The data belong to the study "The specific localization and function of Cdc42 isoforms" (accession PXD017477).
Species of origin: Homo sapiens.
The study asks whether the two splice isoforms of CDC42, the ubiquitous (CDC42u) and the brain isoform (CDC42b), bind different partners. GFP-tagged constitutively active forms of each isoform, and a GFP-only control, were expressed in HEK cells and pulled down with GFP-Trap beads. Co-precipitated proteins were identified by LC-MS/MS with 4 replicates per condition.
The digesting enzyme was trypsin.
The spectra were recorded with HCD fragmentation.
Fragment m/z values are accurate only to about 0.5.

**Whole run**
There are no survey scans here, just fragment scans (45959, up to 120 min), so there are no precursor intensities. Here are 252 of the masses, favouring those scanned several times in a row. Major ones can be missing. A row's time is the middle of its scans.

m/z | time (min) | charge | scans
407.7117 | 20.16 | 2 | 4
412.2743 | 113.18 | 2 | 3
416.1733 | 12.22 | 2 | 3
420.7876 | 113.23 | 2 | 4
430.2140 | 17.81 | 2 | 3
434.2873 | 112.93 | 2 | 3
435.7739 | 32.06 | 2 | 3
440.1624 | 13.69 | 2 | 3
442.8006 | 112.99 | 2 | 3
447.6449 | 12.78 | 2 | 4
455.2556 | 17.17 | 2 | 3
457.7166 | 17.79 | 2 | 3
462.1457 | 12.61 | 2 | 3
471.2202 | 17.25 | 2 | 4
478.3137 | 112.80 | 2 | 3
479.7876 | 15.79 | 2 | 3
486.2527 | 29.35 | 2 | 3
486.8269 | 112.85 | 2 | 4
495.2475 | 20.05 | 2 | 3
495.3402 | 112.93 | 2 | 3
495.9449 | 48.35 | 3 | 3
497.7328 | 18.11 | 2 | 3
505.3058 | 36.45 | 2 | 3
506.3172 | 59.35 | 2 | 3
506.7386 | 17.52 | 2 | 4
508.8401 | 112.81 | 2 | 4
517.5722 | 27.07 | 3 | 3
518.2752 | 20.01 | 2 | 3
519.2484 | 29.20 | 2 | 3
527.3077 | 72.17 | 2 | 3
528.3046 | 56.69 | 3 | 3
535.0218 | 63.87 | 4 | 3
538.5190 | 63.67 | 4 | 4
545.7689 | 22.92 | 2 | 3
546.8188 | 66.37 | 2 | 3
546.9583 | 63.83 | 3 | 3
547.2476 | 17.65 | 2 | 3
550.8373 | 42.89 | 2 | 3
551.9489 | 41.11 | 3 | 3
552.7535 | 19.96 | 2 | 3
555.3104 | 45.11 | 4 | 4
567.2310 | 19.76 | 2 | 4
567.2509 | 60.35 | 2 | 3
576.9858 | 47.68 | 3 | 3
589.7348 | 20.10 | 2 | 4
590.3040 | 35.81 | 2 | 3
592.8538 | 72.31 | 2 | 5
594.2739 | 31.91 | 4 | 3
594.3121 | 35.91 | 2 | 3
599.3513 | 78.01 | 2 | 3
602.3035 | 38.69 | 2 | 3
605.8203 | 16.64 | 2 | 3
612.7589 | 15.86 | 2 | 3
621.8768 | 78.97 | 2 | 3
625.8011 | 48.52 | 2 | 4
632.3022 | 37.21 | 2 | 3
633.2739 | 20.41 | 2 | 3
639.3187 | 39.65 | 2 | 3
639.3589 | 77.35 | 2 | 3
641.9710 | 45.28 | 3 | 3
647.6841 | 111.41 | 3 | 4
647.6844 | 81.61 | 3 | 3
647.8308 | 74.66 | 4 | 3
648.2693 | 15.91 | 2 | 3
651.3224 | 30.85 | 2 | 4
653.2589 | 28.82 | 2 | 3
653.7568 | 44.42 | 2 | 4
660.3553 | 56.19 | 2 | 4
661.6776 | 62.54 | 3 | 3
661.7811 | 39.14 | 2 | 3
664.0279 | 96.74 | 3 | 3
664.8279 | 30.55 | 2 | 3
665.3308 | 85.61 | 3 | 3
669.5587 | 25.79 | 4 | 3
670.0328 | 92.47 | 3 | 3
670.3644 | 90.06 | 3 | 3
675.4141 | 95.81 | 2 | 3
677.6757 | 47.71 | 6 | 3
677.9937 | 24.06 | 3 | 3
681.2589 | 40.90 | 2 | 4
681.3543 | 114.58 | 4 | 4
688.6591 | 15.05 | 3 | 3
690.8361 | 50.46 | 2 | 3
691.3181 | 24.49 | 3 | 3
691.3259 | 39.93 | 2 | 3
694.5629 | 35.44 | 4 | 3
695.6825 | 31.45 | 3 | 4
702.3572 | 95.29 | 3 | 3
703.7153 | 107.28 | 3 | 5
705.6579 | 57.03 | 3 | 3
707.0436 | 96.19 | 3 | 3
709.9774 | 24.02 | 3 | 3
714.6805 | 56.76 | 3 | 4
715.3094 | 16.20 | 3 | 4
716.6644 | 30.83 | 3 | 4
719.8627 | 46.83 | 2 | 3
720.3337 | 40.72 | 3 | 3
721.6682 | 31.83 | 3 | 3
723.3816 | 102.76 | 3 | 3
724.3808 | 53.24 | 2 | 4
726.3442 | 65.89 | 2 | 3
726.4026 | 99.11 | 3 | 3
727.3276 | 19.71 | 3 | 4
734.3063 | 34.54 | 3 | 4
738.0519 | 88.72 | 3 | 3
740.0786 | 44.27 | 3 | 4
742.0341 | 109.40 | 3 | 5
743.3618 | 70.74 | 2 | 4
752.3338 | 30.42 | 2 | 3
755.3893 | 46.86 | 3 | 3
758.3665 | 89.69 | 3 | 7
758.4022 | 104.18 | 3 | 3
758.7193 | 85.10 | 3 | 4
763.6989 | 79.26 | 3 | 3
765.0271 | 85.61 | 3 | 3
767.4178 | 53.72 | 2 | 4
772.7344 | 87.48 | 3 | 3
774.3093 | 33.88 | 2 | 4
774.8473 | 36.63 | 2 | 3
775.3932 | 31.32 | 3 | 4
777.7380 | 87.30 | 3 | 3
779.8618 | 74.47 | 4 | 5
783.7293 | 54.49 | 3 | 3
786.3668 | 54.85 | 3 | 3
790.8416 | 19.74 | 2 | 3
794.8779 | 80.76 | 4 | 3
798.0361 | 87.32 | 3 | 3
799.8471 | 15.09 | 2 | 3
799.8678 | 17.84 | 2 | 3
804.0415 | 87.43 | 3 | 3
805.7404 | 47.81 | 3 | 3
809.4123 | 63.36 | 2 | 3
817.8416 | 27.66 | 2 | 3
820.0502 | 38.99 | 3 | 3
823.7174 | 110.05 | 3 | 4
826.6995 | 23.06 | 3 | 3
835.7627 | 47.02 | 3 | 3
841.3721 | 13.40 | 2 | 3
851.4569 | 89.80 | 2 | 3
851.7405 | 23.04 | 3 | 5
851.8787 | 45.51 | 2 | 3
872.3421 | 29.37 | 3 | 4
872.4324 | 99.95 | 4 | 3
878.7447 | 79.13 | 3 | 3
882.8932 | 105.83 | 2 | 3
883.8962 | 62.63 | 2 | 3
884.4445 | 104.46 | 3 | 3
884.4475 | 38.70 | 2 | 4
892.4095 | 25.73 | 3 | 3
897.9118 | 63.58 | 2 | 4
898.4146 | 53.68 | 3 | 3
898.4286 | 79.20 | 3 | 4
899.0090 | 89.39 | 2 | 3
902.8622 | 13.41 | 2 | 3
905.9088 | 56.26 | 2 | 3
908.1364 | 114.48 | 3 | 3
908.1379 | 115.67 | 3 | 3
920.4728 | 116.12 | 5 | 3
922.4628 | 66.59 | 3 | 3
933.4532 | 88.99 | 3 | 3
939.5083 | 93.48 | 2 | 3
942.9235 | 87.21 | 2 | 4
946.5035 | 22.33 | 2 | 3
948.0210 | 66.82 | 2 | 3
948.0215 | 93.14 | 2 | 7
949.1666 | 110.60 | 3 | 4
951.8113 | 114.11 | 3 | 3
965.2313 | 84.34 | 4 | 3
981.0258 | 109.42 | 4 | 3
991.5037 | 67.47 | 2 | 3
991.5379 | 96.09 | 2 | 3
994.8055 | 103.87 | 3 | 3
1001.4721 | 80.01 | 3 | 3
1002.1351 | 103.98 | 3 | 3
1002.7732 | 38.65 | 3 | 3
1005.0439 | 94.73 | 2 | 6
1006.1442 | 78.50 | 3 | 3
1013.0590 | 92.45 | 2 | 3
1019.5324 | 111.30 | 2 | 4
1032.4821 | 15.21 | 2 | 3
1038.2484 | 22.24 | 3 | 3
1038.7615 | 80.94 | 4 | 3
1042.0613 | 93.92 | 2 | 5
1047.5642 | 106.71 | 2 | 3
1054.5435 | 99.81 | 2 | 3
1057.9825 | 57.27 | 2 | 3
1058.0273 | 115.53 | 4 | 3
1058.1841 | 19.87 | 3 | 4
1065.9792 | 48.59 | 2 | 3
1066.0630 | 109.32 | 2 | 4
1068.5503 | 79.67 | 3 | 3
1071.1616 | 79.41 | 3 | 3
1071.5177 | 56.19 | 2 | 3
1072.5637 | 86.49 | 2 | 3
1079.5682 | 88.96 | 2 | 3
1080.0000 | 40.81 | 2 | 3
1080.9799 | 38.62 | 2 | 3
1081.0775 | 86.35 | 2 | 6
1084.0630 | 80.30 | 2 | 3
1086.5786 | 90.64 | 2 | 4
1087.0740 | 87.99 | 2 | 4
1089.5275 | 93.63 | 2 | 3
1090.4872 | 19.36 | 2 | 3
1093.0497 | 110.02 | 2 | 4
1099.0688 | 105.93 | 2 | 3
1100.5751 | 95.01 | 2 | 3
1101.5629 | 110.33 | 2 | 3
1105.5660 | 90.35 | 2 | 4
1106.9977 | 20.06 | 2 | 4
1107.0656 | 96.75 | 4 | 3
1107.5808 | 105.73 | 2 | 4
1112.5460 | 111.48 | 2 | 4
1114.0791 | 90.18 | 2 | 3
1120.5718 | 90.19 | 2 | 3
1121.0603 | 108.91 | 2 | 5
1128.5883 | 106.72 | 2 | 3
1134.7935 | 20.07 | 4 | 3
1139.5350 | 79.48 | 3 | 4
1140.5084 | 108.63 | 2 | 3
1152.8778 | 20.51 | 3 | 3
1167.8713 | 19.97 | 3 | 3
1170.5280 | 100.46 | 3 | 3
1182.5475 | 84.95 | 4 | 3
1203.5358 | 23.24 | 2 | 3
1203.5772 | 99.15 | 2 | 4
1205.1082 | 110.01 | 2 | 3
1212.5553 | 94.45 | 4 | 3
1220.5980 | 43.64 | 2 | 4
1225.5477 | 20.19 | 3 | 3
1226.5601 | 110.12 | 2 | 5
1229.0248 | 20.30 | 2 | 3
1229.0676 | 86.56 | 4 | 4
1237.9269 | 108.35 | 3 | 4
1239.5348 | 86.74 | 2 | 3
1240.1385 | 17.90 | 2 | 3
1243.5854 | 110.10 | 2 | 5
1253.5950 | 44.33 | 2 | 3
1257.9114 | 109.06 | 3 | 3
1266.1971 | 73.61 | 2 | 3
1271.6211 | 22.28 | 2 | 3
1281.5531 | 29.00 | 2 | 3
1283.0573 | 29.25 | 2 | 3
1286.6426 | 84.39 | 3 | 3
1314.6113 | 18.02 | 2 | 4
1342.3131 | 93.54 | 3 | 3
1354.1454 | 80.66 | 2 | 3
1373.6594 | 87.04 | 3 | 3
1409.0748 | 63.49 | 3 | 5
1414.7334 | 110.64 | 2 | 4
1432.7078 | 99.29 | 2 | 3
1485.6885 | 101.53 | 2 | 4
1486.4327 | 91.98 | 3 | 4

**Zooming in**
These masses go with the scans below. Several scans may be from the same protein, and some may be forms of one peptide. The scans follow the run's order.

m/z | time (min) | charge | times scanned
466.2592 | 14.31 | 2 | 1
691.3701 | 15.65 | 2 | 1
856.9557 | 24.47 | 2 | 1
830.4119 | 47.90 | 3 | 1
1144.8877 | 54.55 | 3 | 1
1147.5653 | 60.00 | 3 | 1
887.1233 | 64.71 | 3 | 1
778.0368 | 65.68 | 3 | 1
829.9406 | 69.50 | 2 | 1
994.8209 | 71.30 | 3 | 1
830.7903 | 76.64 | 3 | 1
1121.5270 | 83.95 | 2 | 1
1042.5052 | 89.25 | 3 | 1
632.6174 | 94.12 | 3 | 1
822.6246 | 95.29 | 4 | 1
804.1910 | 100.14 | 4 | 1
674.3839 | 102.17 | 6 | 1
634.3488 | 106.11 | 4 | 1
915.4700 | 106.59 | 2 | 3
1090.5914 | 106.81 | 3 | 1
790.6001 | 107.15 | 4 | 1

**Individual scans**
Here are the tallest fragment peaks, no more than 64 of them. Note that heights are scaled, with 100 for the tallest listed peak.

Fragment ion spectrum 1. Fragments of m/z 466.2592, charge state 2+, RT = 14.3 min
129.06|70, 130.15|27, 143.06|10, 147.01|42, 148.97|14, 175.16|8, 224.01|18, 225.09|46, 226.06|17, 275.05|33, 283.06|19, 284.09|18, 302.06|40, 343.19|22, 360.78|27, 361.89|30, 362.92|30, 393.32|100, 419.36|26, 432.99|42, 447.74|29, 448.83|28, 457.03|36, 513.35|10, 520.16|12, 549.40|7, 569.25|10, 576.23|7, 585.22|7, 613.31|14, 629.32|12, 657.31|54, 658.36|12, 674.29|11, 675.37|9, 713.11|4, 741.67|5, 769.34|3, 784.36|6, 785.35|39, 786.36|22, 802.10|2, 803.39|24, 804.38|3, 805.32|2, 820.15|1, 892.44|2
Candidates:
1) FRDTHKK | highly likely
Assigned peaks:
  129.06 y1-H2O
  147.01 y1
  275.05 y2
  419.36 b3
  457.03 precursor-H2O^2+
  513.35 y4
  520.16 b4
  657.31 b5
  658.36 b5 isotope
  784.36 y6
  785.35 b6
  786.36 b6 isotope

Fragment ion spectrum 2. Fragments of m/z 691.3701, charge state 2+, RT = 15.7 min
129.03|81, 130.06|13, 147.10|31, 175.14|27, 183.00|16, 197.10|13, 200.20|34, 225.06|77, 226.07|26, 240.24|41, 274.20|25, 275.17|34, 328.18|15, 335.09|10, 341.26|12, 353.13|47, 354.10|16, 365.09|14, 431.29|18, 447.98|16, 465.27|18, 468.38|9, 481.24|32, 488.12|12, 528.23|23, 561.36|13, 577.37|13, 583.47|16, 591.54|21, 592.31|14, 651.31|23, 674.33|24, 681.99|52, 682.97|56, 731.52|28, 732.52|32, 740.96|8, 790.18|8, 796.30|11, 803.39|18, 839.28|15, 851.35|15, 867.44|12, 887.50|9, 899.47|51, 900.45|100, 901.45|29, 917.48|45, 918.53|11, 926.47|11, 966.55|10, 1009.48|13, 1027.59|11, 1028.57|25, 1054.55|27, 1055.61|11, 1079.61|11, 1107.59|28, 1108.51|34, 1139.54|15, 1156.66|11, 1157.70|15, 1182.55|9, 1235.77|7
Candidates:
1) AQQHWGSGVGVKK | almost certain
Assigned peaks:
  129.03 y1-H2O
  147.10 y1
  183.00 b2-NH3
  200.20 b2
  275.17 y2
  328.18 b3
  431.29 y4
  465.27 b4
  651.31 b5
  674.33 y7
  681.99 precursor-H2O^2+
  731.52 y8
  900.45 y9-NH3
  901.45 y9-NH3 isotope
  917.48 y9
  918.53 y9 isotope
  1054.55 y10
  1055.61 y10 isotope
  1107.59 b11
  1182.55 y11
  1235.77 b12

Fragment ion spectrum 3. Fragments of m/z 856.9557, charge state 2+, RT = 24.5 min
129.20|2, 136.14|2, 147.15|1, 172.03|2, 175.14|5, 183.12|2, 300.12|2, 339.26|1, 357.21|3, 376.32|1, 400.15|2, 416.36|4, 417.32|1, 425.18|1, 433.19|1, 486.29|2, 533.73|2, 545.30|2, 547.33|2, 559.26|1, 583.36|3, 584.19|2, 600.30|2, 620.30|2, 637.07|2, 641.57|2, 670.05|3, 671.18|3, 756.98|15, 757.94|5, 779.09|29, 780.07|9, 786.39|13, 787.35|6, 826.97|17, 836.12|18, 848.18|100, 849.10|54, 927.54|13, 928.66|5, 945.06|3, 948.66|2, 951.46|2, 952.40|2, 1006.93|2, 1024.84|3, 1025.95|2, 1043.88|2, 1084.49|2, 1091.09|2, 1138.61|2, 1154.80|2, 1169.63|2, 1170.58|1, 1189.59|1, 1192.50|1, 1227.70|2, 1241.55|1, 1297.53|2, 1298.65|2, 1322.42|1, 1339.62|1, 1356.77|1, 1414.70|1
Candidates:
1) AERENADIIREQIR | almost certain
Assigned peaks:
  175.14 y1
  183.12 b2-H2O
  357.21 b3
  416.36 y3
  417.32 y3 isotope
  545.30 y4
  583.36 b5-NH3
  670.05 y11-H2O^2+
  756.98 y12^2+
  786.39 b7
  787.35 b7 isotope
  848.18 precursor-H2O^2+
  927.54 y7
  928.66 y7 isotope
  1297.53 b11
  1298.65 b11 isotope

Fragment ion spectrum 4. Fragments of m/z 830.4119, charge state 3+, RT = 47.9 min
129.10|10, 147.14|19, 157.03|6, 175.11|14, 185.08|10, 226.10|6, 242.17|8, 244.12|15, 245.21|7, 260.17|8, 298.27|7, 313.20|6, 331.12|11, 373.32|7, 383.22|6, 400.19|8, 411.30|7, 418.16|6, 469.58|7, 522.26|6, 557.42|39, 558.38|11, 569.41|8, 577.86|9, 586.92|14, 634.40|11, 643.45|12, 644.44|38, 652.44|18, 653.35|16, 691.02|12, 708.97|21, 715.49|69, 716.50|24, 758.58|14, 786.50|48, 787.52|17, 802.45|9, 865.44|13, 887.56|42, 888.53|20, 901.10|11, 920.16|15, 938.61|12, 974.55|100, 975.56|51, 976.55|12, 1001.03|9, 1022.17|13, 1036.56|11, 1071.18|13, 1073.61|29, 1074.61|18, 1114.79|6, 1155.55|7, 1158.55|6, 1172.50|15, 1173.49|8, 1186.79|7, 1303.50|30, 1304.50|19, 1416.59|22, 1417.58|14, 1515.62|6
Candidates:
1) SSSSSSQPEHSAMLVSTAASPSLIK | almost certain
Assigned peaks:
  129.10 y1-H2O
  147.14 y1
  157.03 b2-H2O
  175.11 b2
  242.17 y2-H2O
  244.12 b3-H2O
  260.17 y2
  331.12 b4-H2O
  373.32 y3
  418.16 b5-H2O
  557.42 y5
  558.38 y5 isotope
  577.86 b12-H2O^2+
  586.92 b12^2+
  643.45 b13-H2O^2+
  644.44 y6
  652.44 b13^2+
  708.97 b14^2+
  715.49 y7
  716.50 y7 isotope
  758.58 b15^2+
  786.50 y8
  787.52 y8 isotope
  887.56 y9
  888.53 y9 isotope
  920.16 y18^2+
  974.55 y10
  975.56 y10 isotope
  1071.18 y21^2+
  1073.61 y11
  1074.61 y11 isotope
  1114.79 y22^2+
  1155.55 b12-NH3
  1158.55 y23^2+
  1172.50 b12
  1173.49 b12 isotope
  1186.79 y12
  1303.50 b13
  1304.50 b13 isotope
  1416.59 b14
  1417.58 b14 isotope
  1515.62 b15

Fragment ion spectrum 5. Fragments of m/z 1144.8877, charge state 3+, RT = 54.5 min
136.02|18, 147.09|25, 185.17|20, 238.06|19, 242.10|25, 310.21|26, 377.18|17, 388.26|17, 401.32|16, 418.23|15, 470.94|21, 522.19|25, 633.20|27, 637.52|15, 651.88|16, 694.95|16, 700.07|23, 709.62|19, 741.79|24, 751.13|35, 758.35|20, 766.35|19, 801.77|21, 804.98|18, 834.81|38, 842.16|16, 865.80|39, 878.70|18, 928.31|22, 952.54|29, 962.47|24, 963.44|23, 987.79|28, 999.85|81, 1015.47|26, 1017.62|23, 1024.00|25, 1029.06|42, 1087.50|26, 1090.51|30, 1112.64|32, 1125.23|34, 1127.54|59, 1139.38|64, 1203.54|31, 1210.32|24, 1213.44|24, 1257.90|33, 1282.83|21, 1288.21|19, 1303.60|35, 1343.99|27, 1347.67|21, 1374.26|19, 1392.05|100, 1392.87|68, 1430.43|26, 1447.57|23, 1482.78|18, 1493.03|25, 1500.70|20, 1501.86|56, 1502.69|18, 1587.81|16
Relative to scan 4, the neutral mass is about 943.43 Da heavier. Recurring here: that scan's b13, b15^2+ and y1. Shifted by that mass, divided by the ion's charge: scan 4's y2 to 1203.54 (y10 here), y5 to 1500.70 (y13 here), y6 to 1587.81 (y14 here), y18^2+ to 1392.05 (y26^2+ here).
Candidates:
1) SSSSSSQPEHSAMLVSTAASPSLIKETTTGYYK | highly likely
Assigned peaks:
  136.02 Imm-Y
  147.09 y1
  310.21 y2
  418.23 b5-H2O
  633.20 b7-H2O
  751.13 y13^2+
  758.35 b15^2+
  801.77 b16^2+
  865.80 y16^2+
  928.31 y26^3+
  962.47 y8
  987.79 b30^3+
  999.85 y28^3+
  1015.47 b21^2+
  1029.06 y29^3+
  1090.51 y9
  1203.54 y10
  1210.32 y23^2+
  1303.60 b13
  1392.05 y26^2+
  1482.78 y13-H2O
  1500.70 y13
  1587.81 y14

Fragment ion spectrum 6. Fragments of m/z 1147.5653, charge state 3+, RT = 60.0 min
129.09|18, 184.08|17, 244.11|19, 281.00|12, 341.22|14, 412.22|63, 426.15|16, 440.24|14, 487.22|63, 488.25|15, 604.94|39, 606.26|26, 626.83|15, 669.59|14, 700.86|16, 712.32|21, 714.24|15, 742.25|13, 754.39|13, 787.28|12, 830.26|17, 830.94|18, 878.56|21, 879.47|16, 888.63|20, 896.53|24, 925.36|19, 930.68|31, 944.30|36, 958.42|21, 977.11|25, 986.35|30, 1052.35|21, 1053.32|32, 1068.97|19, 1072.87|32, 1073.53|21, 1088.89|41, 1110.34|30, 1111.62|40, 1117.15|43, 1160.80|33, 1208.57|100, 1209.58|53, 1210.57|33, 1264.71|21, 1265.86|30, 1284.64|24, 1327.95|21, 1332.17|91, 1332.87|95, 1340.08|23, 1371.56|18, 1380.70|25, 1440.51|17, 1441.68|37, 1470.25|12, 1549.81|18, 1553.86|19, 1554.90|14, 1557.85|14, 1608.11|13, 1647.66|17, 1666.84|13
Candidates:
1) NSEKFEKPENEIEAQLICEPPINGSSTPNPK via the M+1 peak | more likely than not
2) NSEKFEKPEN[+0.9840]EIEAQLICEPPINGSSTPNPK | less likely
3) NSEKFEKPENEIEAQ[+0.9840]LICEPPINGSSTPNPK | less likely
Assigned peaks, taking the likeliest candidate:
  129.09 y1-H2O
  184.08 b2-H2O
  244.11 y2
  341.22 y3-NH3
  604.94 y12^2+
  606.26 b5
  669.59 y13^2+
  712.32 y7-H2O
  787.28 y8
  878.56 b15-H2O^2+
  944.30 b16^2+
  1052.35 b18^2+
  1111.62 y11
  1208.57 y12
  1209.58 y12 isotope
  1440.51 y14
  1553.86 y15
  1554.90 y15 isotope
  1647.66 b30^2+
  1666.84 y16

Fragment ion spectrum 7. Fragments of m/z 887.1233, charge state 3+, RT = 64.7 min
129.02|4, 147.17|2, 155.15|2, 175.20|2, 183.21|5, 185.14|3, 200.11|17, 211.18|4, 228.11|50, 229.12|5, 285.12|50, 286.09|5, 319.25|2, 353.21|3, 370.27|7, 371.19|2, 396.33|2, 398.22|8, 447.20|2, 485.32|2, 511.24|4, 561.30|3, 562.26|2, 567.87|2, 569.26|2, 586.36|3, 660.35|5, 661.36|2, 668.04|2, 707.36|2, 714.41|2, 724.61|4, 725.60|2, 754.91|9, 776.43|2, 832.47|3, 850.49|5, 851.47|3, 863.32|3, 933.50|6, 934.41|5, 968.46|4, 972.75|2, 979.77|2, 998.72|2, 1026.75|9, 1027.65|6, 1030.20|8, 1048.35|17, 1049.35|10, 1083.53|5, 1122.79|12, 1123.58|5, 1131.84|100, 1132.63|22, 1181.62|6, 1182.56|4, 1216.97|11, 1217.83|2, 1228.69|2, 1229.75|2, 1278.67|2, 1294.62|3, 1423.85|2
Candidates:
1) NLGIPLGQDAEEKIFTTGDVNKDGK | almost certain
Assigned peaks:
  129.02 y1-H2O
  147.17 y1
  200.11 a2
  211.18 b2-NH3
  228.11 b2
  285.12 b3
  319.25 y3
  370.27 a4
  398.22 b4
  447.20 y4
  561.30 y5
  660.35 y6
  661.36 y6 isotope
  754.91 y21^3+
  933.50 y9
  1026.75 y19^2+
  1083.53 y20^2+
  1122.79 y21-H2O^2+
  1131.84 y21^2+
  1181.62 y11
  1182.56 y11 isotope
  1216.97 y23^2+
  1294.62 y12

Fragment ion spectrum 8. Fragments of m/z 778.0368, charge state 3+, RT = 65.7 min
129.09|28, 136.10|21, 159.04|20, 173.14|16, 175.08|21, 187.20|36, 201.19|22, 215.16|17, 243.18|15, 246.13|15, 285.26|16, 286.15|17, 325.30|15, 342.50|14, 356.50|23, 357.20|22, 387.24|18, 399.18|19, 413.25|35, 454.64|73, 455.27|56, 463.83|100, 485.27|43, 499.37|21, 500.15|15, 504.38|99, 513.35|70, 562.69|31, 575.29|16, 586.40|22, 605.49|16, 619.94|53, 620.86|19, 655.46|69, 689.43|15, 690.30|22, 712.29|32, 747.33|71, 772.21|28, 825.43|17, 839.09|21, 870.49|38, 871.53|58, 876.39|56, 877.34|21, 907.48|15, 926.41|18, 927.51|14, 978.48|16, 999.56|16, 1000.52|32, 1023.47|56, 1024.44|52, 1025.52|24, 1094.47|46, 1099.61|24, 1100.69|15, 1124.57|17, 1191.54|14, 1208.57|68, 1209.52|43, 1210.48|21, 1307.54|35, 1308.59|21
Candidates:
1) DTRSDHLTVVNAFEGWEEAR | almost certain
Assigned peaks:
  159.04 Imm-W
  175.08 y1
  187.20 b3^2+
  246.13 y2
  357.20 y3-H2O
  413.25 b7^2+
  463.83 b8^2+
  504.38 y4
  513.35 b9^2+
  562.69 b10^2+
  575.29 b5
  619.94 b11^2+
  655.46 b12^2+
  690.30 y5
  712.29 b6
  747.33 y6
  772.21 precursor-H2O^3+
  825.43 b7
  876.39 y7
  877.34 y7 isotope
  926.41 b8
  1023.47 y8
  1094.47 y9
  1124.57 b10
  1191.54 y10-NH3
  1208.57 y10
  1209.52 y10 isotope
  1307.54 y11
  1308.59 y11 isotope

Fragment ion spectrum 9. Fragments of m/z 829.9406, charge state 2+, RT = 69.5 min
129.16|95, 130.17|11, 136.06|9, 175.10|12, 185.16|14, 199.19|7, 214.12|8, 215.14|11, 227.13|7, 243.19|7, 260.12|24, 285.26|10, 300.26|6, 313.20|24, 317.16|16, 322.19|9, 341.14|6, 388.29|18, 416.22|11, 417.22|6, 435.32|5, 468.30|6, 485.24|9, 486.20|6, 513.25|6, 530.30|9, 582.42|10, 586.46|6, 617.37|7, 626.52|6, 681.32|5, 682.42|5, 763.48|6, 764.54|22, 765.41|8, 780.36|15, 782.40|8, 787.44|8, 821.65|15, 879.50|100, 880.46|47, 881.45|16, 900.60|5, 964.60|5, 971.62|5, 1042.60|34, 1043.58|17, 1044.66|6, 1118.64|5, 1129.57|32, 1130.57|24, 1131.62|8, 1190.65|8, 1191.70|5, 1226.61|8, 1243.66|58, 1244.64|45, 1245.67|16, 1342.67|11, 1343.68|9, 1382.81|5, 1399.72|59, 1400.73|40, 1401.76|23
Candidates:
1) MKGVNSYPSLFIFR | almost certain
Assigned peaks:
  136.06 Imm-Y
  175.10 y1
  243.19 b2-NH3
  260.12 b2
  300.26 b3-NH3
  317.16 b3
  322.19 y2
  388.29 a4
  416.22 b4
  435.32 y3
  513.25 b5-NH3
  530.30 b5
  582.42 y4
  617.37 b6
  763.48 b7-NH3
  764.54 y13^2+
  780.36 b7
  782.40 y6
  879.50 y7
  880.46 y7 isotope
  964.60 b9
  1042.60 y8
  1043.58 y8 isotope
  1129.57 y9
  1130.57 y9 isotope
  1226.61 y10-NH3
  1243.66 y10
  1244.64 y10 isotope
  1342.67 y11
  1343.68 y11 isotope
  1382.81 y12-NH3
  1399.72 y12
  1400.73 y12 isotope

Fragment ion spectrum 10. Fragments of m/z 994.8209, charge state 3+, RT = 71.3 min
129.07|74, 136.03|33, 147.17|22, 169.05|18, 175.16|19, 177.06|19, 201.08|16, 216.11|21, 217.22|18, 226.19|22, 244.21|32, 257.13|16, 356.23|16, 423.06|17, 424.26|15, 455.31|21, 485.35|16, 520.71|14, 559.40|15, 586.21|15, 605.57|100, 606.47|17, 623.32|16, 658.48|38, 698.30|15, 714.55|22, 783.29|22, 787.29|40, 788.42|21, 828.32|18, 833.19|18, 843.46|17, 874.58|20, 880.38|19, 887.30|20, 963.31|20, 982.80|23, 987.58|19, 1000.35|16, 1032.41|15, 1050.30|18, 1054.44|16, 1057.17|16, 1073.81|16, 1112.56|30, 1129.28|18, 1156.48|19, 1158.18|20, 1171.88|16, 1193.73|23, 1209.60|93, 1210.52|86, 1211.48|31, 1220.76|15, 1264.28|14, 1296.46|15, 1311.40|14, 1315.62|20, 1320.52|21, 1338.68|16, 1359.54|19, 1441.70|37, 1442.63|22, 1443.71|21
Candidates:
1) FEKPENEIEAQLICEPPIN[+0.9840]GSSTPNPK | highly likely
Assigned peaks:
  129.07 y1-H2O
  147.17 y1
  226.19 y2-H2O
  244.21 y2
  455.31 y4
  485.35 b4-NH3 or b8-H2O^2+
  605.57 y12^2+
  658.48 b11^2+
  787.29 y8
  788.42 y8 isotope
  987.58 b8
  1112.56 y11
  1209.60 y12
  1210.52 y12 isotope
  1315.62 b11
  1338.68 y13
  1441.70 y14
  1442.63 y14 isotope

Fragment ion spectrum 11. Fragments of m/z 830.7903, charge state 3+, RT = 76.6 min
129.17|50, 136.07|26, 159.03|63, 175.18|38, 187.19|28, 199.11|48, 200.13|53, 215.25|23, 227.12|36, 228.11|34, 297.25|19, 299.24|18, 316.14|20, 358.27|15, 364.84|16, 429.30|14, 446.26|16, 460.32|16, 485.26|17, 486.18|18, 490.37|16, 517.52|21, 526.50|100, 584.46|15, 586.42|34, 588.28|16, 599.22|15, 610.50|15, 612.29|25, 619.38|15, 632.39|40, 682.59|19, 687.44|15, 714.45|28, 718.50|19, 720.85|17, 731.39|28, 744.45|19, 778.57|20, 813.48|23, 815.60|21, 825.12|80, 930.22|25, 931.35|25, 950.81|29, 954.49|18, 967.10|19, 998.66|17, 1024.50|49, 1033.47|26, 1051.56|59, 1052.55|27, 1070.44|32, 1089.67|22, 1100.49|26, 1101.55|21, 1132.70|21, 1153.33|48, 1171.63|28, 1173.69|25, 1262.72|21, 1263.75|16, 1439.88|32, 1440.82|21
Candidates:
1) ELWLDRNQLSALPPELGNLRR | almost certain
Assigned peaks:
  159.03 Imm-W
  175.18 y1
  215.25 a2 or b3^2+
  364.84 y6^2+
  429.30 b3
  526.50 y9^2+
  612.29 y16^3+
  619.38 b10-H2O^2+
  718.50 y13^2+
  720.85 b12^2+
  813.48 b6
  825.12 precursor-H2O^3+
  954.49 y8
  967.10 b17^2+
  1024.50 b18^2+
  1051.56 y9
  1052.55 y9 isotope
  1439.88 b12
  1440.82 b12 isotope

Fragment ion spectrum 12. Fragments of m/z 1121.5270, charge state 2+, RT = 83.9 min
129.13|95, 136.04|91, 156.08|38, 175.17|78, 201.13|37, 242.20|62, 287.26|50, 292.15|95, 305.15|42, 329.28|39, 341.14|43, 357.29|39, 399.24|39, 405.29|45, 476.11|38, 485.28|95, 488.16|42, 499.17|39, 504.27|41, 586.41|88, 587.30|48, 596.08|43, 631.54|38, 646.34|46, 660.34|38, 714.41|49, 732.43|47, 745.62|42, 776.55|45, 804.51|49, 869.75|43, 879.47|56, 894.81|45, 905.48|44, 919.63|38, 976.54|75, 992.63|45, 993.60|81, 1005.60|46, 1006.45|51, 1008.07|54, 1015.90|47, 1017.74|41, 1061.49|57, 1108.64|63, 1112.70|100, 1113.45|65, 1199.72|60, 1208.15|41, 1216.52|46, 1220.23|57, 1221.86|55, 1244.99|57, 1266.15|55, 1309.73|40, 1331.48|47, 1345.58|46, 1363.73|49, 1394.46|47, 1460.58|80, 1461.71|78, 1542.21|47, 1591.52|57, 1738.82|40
Candidates:
1) YGALVFMDECHATGFLGPTGR | highly likely
Assigned peaks:
  175.17 y1
  292.15 b3
  405.29 b4
  504.27 b5
  804.51 y8
  905.48 y9
  919.63 y17^2+
  976.54 y10
  1112.70 precursor-H2O^2+
  1113.45 y11
  1216.52 y12
  1345.58 y13
  1460.58 y14
  1461.71 y14 isotope
  1591.52 y15
  1738.82 y16

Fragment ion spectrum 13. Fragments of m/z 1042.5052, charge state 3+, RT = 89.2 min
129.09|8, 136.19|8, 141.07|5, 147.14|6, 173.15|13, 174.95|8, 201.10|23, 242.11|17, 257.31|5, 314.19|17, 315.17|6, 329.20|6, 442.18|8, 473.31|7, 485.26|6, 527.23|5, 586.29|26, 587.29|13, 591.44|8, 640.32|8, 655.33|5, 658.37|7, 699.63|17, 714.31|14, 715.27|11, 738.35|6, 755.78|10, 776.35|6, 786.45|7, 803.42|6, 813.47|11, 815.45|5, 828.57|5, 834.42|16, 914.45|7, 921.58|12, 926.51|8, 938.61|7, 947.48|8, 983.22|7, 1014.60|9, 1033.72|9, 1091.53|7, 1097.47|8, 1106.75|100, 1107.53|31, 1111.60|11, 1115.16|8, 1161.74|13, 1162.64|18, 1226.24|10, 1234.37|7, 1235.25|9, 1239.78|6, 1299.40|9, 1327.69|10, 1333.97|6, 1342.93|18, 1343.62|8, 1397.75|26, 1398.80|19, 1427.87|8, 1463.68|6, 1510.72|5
Candidates:
1) SLLQSEQQPSWTDDLPLCHLSGVGSASNR | highly likely
Assigned peaks:
  173.15 a2
  174.95 y1
  201.10 b2
  314.19 b3
  442.18 b4
  591.44 y6
  640.32 b6-H2O
  658.37 b6
  699.63 y14^2+
  738.35 y21^3+
  755.78 y15^2+
  786.45 b7
  813.47 y16^2+
  834.42 y9
  914.45 b8
  921.58 y18^2+
  947.48 y10
  1014.60 y19^2+
  1106.75 y21^2+
  1161.74 y22-H2O^2+
  1299.40 y24^2+
  1342.93 y25^2+
  1397.75 y14
  1398.80 y14 isotope
  1463.68 y27^2+

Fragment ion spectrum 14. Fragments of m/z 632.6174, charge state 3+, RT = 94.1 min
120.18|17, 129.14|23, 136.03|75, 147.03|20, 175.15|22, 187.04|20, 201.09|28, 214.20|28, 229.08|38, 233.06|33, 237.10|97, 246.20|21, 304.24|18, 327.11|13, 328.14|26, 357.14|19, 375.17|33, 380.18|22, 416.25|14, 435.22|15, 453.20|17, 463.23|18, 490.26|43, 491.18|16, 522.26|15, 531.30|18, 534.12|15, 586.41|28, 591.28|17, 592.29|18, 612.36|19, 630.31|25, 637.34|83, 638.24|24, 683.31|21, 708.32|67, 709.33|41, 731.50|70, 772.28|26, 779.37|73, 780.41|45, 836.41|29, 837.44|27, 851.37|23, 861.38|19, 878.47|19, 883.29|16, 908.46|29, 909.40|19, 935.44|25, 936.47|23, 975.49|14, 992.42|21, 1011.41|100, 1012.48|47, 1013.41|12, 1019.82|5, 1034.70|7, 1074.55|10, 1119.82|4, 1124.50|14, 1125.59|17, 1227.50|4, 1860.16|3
Candidates:
1) TYDAASYICEAAFDEVK | highly likely
Assigned peaks:
  120.18 Imm-F
  129.14 y1-H2O
  136.03 Imm-Y
  147.03 y1
  229.08 y2-NH3
  237.10 a2
  246.20 y2
  357.14 y3-H2O
  375.17 y3
  380.18 b3
  490.26 y4
  491.18 y4 isotope
  522.26 b5
  591.28 b6-H2O
  630.31 b12^2+
  637.34 y5
  638.24 y5 isotope
  708.32 y6
  772.28 b7
  779.37 y7
  780.41 y7 isotope
  908.46 y8
  909.40 y8 isotope
  1011.41 y9
  1012.48 y9 isotope
  1124.50 y10

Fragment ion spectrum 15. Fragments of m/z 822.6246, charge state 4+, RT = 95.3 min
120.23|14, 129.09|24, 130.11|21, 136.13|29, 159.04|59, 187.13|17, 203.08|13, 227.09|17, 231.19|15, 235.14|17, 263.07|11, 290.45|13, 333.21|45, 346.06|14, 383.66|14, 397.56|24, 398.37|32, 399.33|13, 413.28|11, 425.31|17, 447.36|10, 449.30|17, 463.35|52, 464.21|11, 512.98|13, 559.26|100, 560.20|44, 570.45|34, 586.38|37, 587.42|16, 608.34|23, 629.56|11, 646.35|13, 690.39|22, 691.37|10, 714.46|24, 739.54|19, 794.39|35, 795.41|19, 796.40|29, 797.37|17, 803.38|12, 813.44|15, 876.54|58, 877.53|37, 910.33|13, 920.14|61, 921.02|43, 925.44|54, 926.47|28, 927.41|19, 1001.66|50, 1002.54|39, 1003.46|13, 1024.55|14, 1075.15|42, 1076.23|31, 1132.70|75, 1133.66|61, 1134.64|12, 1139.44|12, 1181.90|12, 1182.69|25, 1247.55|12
Candidates: unidentified

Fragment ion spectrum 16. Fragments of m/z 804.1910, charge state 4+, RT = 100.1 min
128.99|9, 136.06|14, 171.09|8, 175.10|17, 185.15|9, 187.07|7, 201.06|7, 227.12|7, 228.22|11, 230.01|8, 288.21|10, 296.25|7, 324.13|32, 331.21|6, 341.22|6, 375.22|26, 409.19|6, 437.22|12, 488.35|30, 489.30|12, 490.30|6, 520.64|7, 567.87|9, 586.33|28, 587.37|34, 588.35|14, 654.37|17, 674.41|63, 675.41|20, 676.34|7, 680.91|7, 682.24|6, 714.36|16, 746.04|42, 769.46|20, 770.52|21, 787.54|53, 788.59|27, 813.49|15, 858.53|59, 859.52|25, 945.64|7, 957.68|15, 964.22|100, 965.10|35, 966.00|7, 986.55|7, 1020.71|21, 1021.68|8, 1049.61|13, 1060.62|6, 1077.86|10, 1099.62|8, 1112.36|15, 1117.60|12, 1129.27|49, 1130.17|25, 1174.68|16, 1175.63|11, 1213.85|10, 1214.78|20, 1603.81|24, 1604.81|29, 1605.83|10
Candidates:
1) LTNLNVDRNHLEALPPEIGGCVALSVLSLR | highly likely
Assigned peaks:
  175.10 y1
  187.07 a2
  288.21 y2
  375.22 y3
  488.35 y4
  489.30 y4 isotope
  520.64 b9^2+
  567.87 b15^3+
  587.37 y5
  588.35 y5 isotope
  674.41 y6
  675.41 y6 isotope
  680.91 b18^3+
  746.04 b13^2+
  769.46 y7-H2O
  770.52 b7 or y7-NH3
  787.54 y7
  788.59 y7 isotope
  858.53 y8
  859.52 y8 isotope
  957.68 y9
  964.22 b17^2+
  1020.71 b18^2+
  1060.62 y10
  1077.86 b20^2+
  1099.62 y11-H2O
  1117.60 y11
  1129.27 b21^2+
  1174.68 y12
  1175.63 y12 isotope
  1213.85 y23-H2O^2+ or b23^2+
  1603.81 b14
  1604.81 b14 isotope

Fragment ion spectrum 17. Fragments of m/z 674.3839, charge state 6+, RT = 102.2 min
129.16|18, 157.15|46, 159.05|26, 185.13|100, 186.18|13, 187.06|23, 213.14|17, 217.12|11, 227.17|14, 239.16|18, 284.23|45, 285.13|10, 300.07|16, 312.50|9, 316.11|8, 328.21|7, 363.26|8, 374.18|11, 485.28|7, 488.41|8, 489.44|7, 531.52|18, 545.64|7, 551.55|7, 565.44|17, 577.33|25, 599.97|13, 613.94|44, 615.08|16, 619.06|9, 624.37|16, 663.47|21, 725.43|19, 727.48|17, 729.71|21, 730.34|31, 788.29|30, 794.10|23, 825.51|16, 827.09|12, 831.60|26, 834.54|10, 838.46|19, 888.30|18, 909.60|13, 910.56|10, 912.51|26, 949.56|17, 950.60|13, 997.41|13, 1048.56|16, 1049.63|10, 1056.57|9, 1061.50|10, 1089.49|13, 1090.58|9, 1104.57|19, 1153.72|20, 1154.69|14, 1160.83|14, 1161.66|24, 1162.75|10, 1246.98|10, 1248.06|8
Candidates:
1) LAVLPPELAHTTELHVLDVAGNRLQSLPFALTHLNLK | highly likely
Assigned peaks:
  157.15 a2
  185.13 b2
  284.23 b3
  363.26 y6^2+
  374.18 y3
  577.33 y10^2+
  624.37 y5
  725.43 y6
  838.46 y7
  909.60 y8
  997.41 y18^2+
  1056.57 y9
  1153.72 y10
  1154.69 y10 isotope
  1160.83 y21^2+

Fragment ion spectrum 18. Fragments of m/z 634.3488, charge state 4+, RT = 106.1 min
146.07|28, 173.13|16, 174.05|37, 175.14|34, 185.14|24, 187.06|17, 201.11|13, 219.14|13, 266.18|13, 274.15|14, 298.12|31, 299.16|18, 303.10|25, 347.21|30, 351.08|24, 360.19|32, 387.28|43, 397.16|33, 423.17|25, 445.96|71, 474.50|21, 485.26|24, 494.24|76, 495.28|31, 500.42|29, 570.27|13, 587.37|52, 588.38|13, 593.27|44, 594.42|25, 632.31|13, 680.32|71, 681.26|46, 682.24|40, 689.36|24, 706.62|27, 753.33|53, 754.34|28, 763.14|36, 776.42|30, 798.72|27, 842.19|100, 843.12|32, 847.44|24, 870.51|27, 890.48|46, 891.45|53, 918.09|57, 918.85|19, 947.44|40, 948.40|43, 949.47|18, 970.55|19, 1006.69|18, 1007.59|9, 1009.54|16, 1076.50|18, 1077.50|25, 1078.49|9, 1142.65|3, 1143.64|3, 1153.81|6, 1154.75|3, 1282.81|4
Candidates:
1) DATHQEAVSALLRPCLELSLLVR | highly likely
Assigned peaks:
  175.14 y1
  187.06 b2
  274.15 y2
  387.28 y3
  500.42 y4
  570.27 y5-NH3
  587.37 y5
  588.38 y5 isotope
  706.62 y12^2+
  753.33 b7
  754.34 b7 isotope
  763.14 y13^2+
  798.72 y14^2+
  842.19 y15^2+
  891.45 y16^2+
  918.09 b17^2+
  1142.65 y10

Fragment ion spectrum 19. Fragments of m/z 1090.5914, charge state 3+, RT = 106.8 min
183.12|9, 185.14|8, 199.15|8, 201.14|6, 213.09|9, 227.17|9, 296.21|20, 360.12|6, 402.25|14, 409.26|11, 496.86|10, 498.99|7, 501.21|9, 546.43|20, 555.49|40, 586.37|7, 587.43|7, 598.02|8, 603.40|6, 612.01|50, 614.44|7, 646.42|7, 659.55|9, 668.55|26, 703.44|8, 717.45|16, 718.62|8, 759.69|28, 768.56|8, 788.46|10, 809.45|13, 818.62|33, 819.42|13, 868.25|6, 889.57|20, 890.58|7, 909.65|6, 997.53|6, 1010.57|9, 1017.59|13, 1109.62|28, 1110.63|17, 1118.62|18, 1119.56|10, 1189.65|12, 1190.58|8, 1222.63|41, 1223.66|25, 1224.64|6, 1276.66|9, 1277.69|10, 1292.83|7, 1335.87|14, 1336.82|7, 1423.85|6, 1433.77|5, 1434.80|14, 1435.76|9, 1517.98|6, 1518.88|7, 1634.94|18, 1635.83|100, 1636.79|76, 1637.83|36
Candidates:
1) IIRGPEDQTVLLVTVPDFSATQTACLVNLR | highly likely
Assigned peaks:
  199.15 a2
  227.17 b2
  402.25 y3
  501.21 y4
  555.49 b10^2+
  612.01 b11^2+
  614.44 y5
  668.55 b12^2+
  717.45 y6
  718.62 y6 isotope
  768.56 b14^2+
  788.46 y7
  818.62 y15^2+
  868.25 y16^2+
  889.57 y8
  890.58 y8 isotope
  997.53 b18^2+
  1010.57 b9
  1017.59 y9
  1109.62 b10
  1110.63 b10 isotope
  1118.62 y10
  1119.56 y10 isotope
  1189.65 y11
  1190.58 y11 isotope
  1222.63 b11
  1223.66 b11 isotope
  1276.66 y12
  1335.87 b12
  1336.82 b12 isotope
  1423.85 y13
  1434.80 b13 or b27^2+
  1517.98 b14-H2O
  1518.88 b14-NH3
  1634.94 b15
  1635.83 y15
  1636.79 y15 isotope

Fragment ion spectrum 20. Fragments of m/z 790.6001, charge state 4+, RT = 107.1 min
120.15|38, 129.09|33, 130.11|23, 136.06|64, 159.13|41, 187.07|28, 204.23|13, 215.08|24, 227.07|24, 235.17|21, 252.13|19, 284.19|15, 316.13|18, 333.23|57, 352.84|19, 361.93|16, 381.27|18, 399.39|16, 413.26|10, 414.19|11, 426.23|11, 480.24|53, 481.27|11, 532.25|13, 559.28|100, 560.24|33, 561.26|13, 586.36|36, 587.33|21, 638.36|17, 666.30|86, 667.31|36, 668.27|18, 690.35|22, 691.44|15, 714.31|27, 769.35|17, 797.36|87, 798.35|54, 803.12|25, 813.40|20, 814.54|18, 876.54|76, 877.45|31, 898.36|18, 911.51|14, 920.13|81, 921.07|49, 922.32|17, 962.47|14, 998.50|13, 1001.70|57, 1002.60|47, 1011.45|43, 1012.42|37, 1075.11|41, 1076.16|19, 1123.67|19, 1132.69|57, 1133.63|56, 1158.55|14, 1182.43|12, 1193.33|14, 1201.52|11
Candidates: no confident match

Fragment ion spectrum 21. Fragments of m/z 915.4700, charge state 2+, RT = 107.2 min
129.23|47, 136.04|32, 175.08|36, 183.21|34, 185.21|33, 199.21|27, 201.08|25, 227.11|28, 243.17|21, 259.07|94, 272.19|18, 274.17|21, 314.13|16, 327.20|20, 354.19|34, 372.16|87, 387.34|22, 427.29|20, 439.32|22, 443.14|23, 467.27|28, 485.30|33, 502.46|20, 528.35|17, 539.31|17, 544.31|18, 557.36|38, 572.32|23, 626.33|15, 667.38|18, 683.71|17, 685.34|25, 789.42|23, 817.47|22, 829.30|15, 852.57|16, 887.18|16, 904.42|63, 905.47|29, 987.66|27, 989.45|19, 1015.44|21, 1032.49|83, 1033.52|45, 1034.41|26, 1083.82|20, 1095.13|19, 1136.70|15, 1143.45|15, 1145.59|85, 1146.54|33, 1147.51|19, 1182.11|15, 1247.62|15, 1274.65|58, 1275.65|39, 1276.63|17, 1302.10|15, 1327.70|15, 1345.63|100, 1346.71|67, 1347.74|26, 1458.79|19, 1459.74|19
Candidates:
1) EELIAELQDCEGLIVR | highly likely
Assigned peaks:
  175.08 y1
  259.07 b2
  274.17 y2
  354.19 b3-H2O
  372.16 b3
  387.34 y3
  467.27 b4-H2O
  485.30 b4
  528.35 a5
  539.31 y5-H2O
  557.36 y5
  667.38 b6-H2O
  685.34 b6
  789.42 y7
  904.42 y8
  905.47 y8 isotope
  1015.44 y9-NH3
  1032.49 y9
  1033.52 y9 isotope
  1145.59 y10
  1146.54 y10 isotope
  1274.65 y11
  1275.65 y11 isotope
  1327.70 y12-H2O
  1345.63 y12
  1346.71 y12 isotope
  1458.79 y13
  1459.74 y13 isotope

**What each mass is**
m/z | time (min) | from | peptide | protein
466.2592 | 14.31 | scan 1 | FRDTHKK | RBM25
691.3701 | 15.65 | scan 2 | AQQHWGSGVGVKK | POLD2
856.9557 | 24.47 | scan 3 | AERENADIIREQIR | ATAD3A (or a close relative)
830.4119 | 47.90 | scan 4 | SSSSSSQPEHSAMLVSTAASPSLIK | TMPO
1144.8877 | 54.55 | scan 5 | SSSSSSQPEHSAMLVSTAASPSLIKETTTGYYK | TMPO
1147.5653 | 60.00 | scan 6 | NSEKFEKPENEIEAQLICEPPINGSSTPNPK via the M+1 peak (uncertain) | NEDD1
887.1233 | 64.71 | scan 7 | NLGIPLGQDAEEKIFTTGDVNKDGK | SLC25A24
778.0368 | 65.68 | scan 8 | DTRSDHLTVVNAFEGWEEAR | DHX36
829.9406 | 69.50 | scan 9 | MKGVNSYPSLFIFR | DNAJC10
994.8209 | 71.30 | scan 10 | FEKPENEIEAQLICEPPIN[+0.9840]GSSTPNPK | NEDD1
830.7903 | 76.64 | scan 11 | ELWLDRNQLSALPPELGNLRR | SCRIB
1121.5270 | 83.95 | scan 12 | YGALVFMDECHATGFLGPTGR | GCAT
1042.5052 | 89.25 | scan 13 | SLLQSEQQPSWTDDLPLCHLSGVGSASNR | TAB1
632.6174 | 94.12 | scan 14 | TYDAASYICEAAFDEVK | TMPO
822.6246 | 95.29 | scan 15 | unknown | -
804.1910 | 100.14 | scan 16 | LTNLNVDRNHLEALPPEIGGCVALSVLSLR | SCRIB
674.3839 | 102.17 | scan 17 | LAVLPPELAHTTELHVLDVAGNRLQSLPFALTHLNLK | SCRIB
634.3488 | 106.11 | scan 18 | DATHQEAVSALLRPCLELSLLVR | SCRIB
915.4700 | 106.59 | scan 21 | EELIAELQDCEGLIVR | PHGDH
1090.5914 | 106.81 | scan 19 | IIRGPEDQTVLLVTVPDFSATQTACLVNLR | POLD2
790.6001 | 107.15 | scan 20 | unknown | -

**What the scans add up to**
- Scans 2 and 19: 2 peptides of DNA polymerase delta subunit 2 (POLD2, P49005). These scans cover residues 69-81 and 414-443 of its 469 residues.
- Scans 4, 5 and 14: 3 peptides of Lamina-associated polypeptide 2, isoform alpha (TMPO, P42166). These scans cover residues 291-323 and 621-637 of its 694 residues.
- Scans 6 and 10: 2 peptides of Protein NEDD1 (NEDD1, Q8NHV4). These scans cover residues 524-554 of its 660 residues.
- Scans 11, 16, 17 and 18: 4 peptides of Protein scribble homolog (SCRIB, Q14160). These scans cover residues 201-221, 314-343, 347-383 and 1068-1090 of its 1655 residues.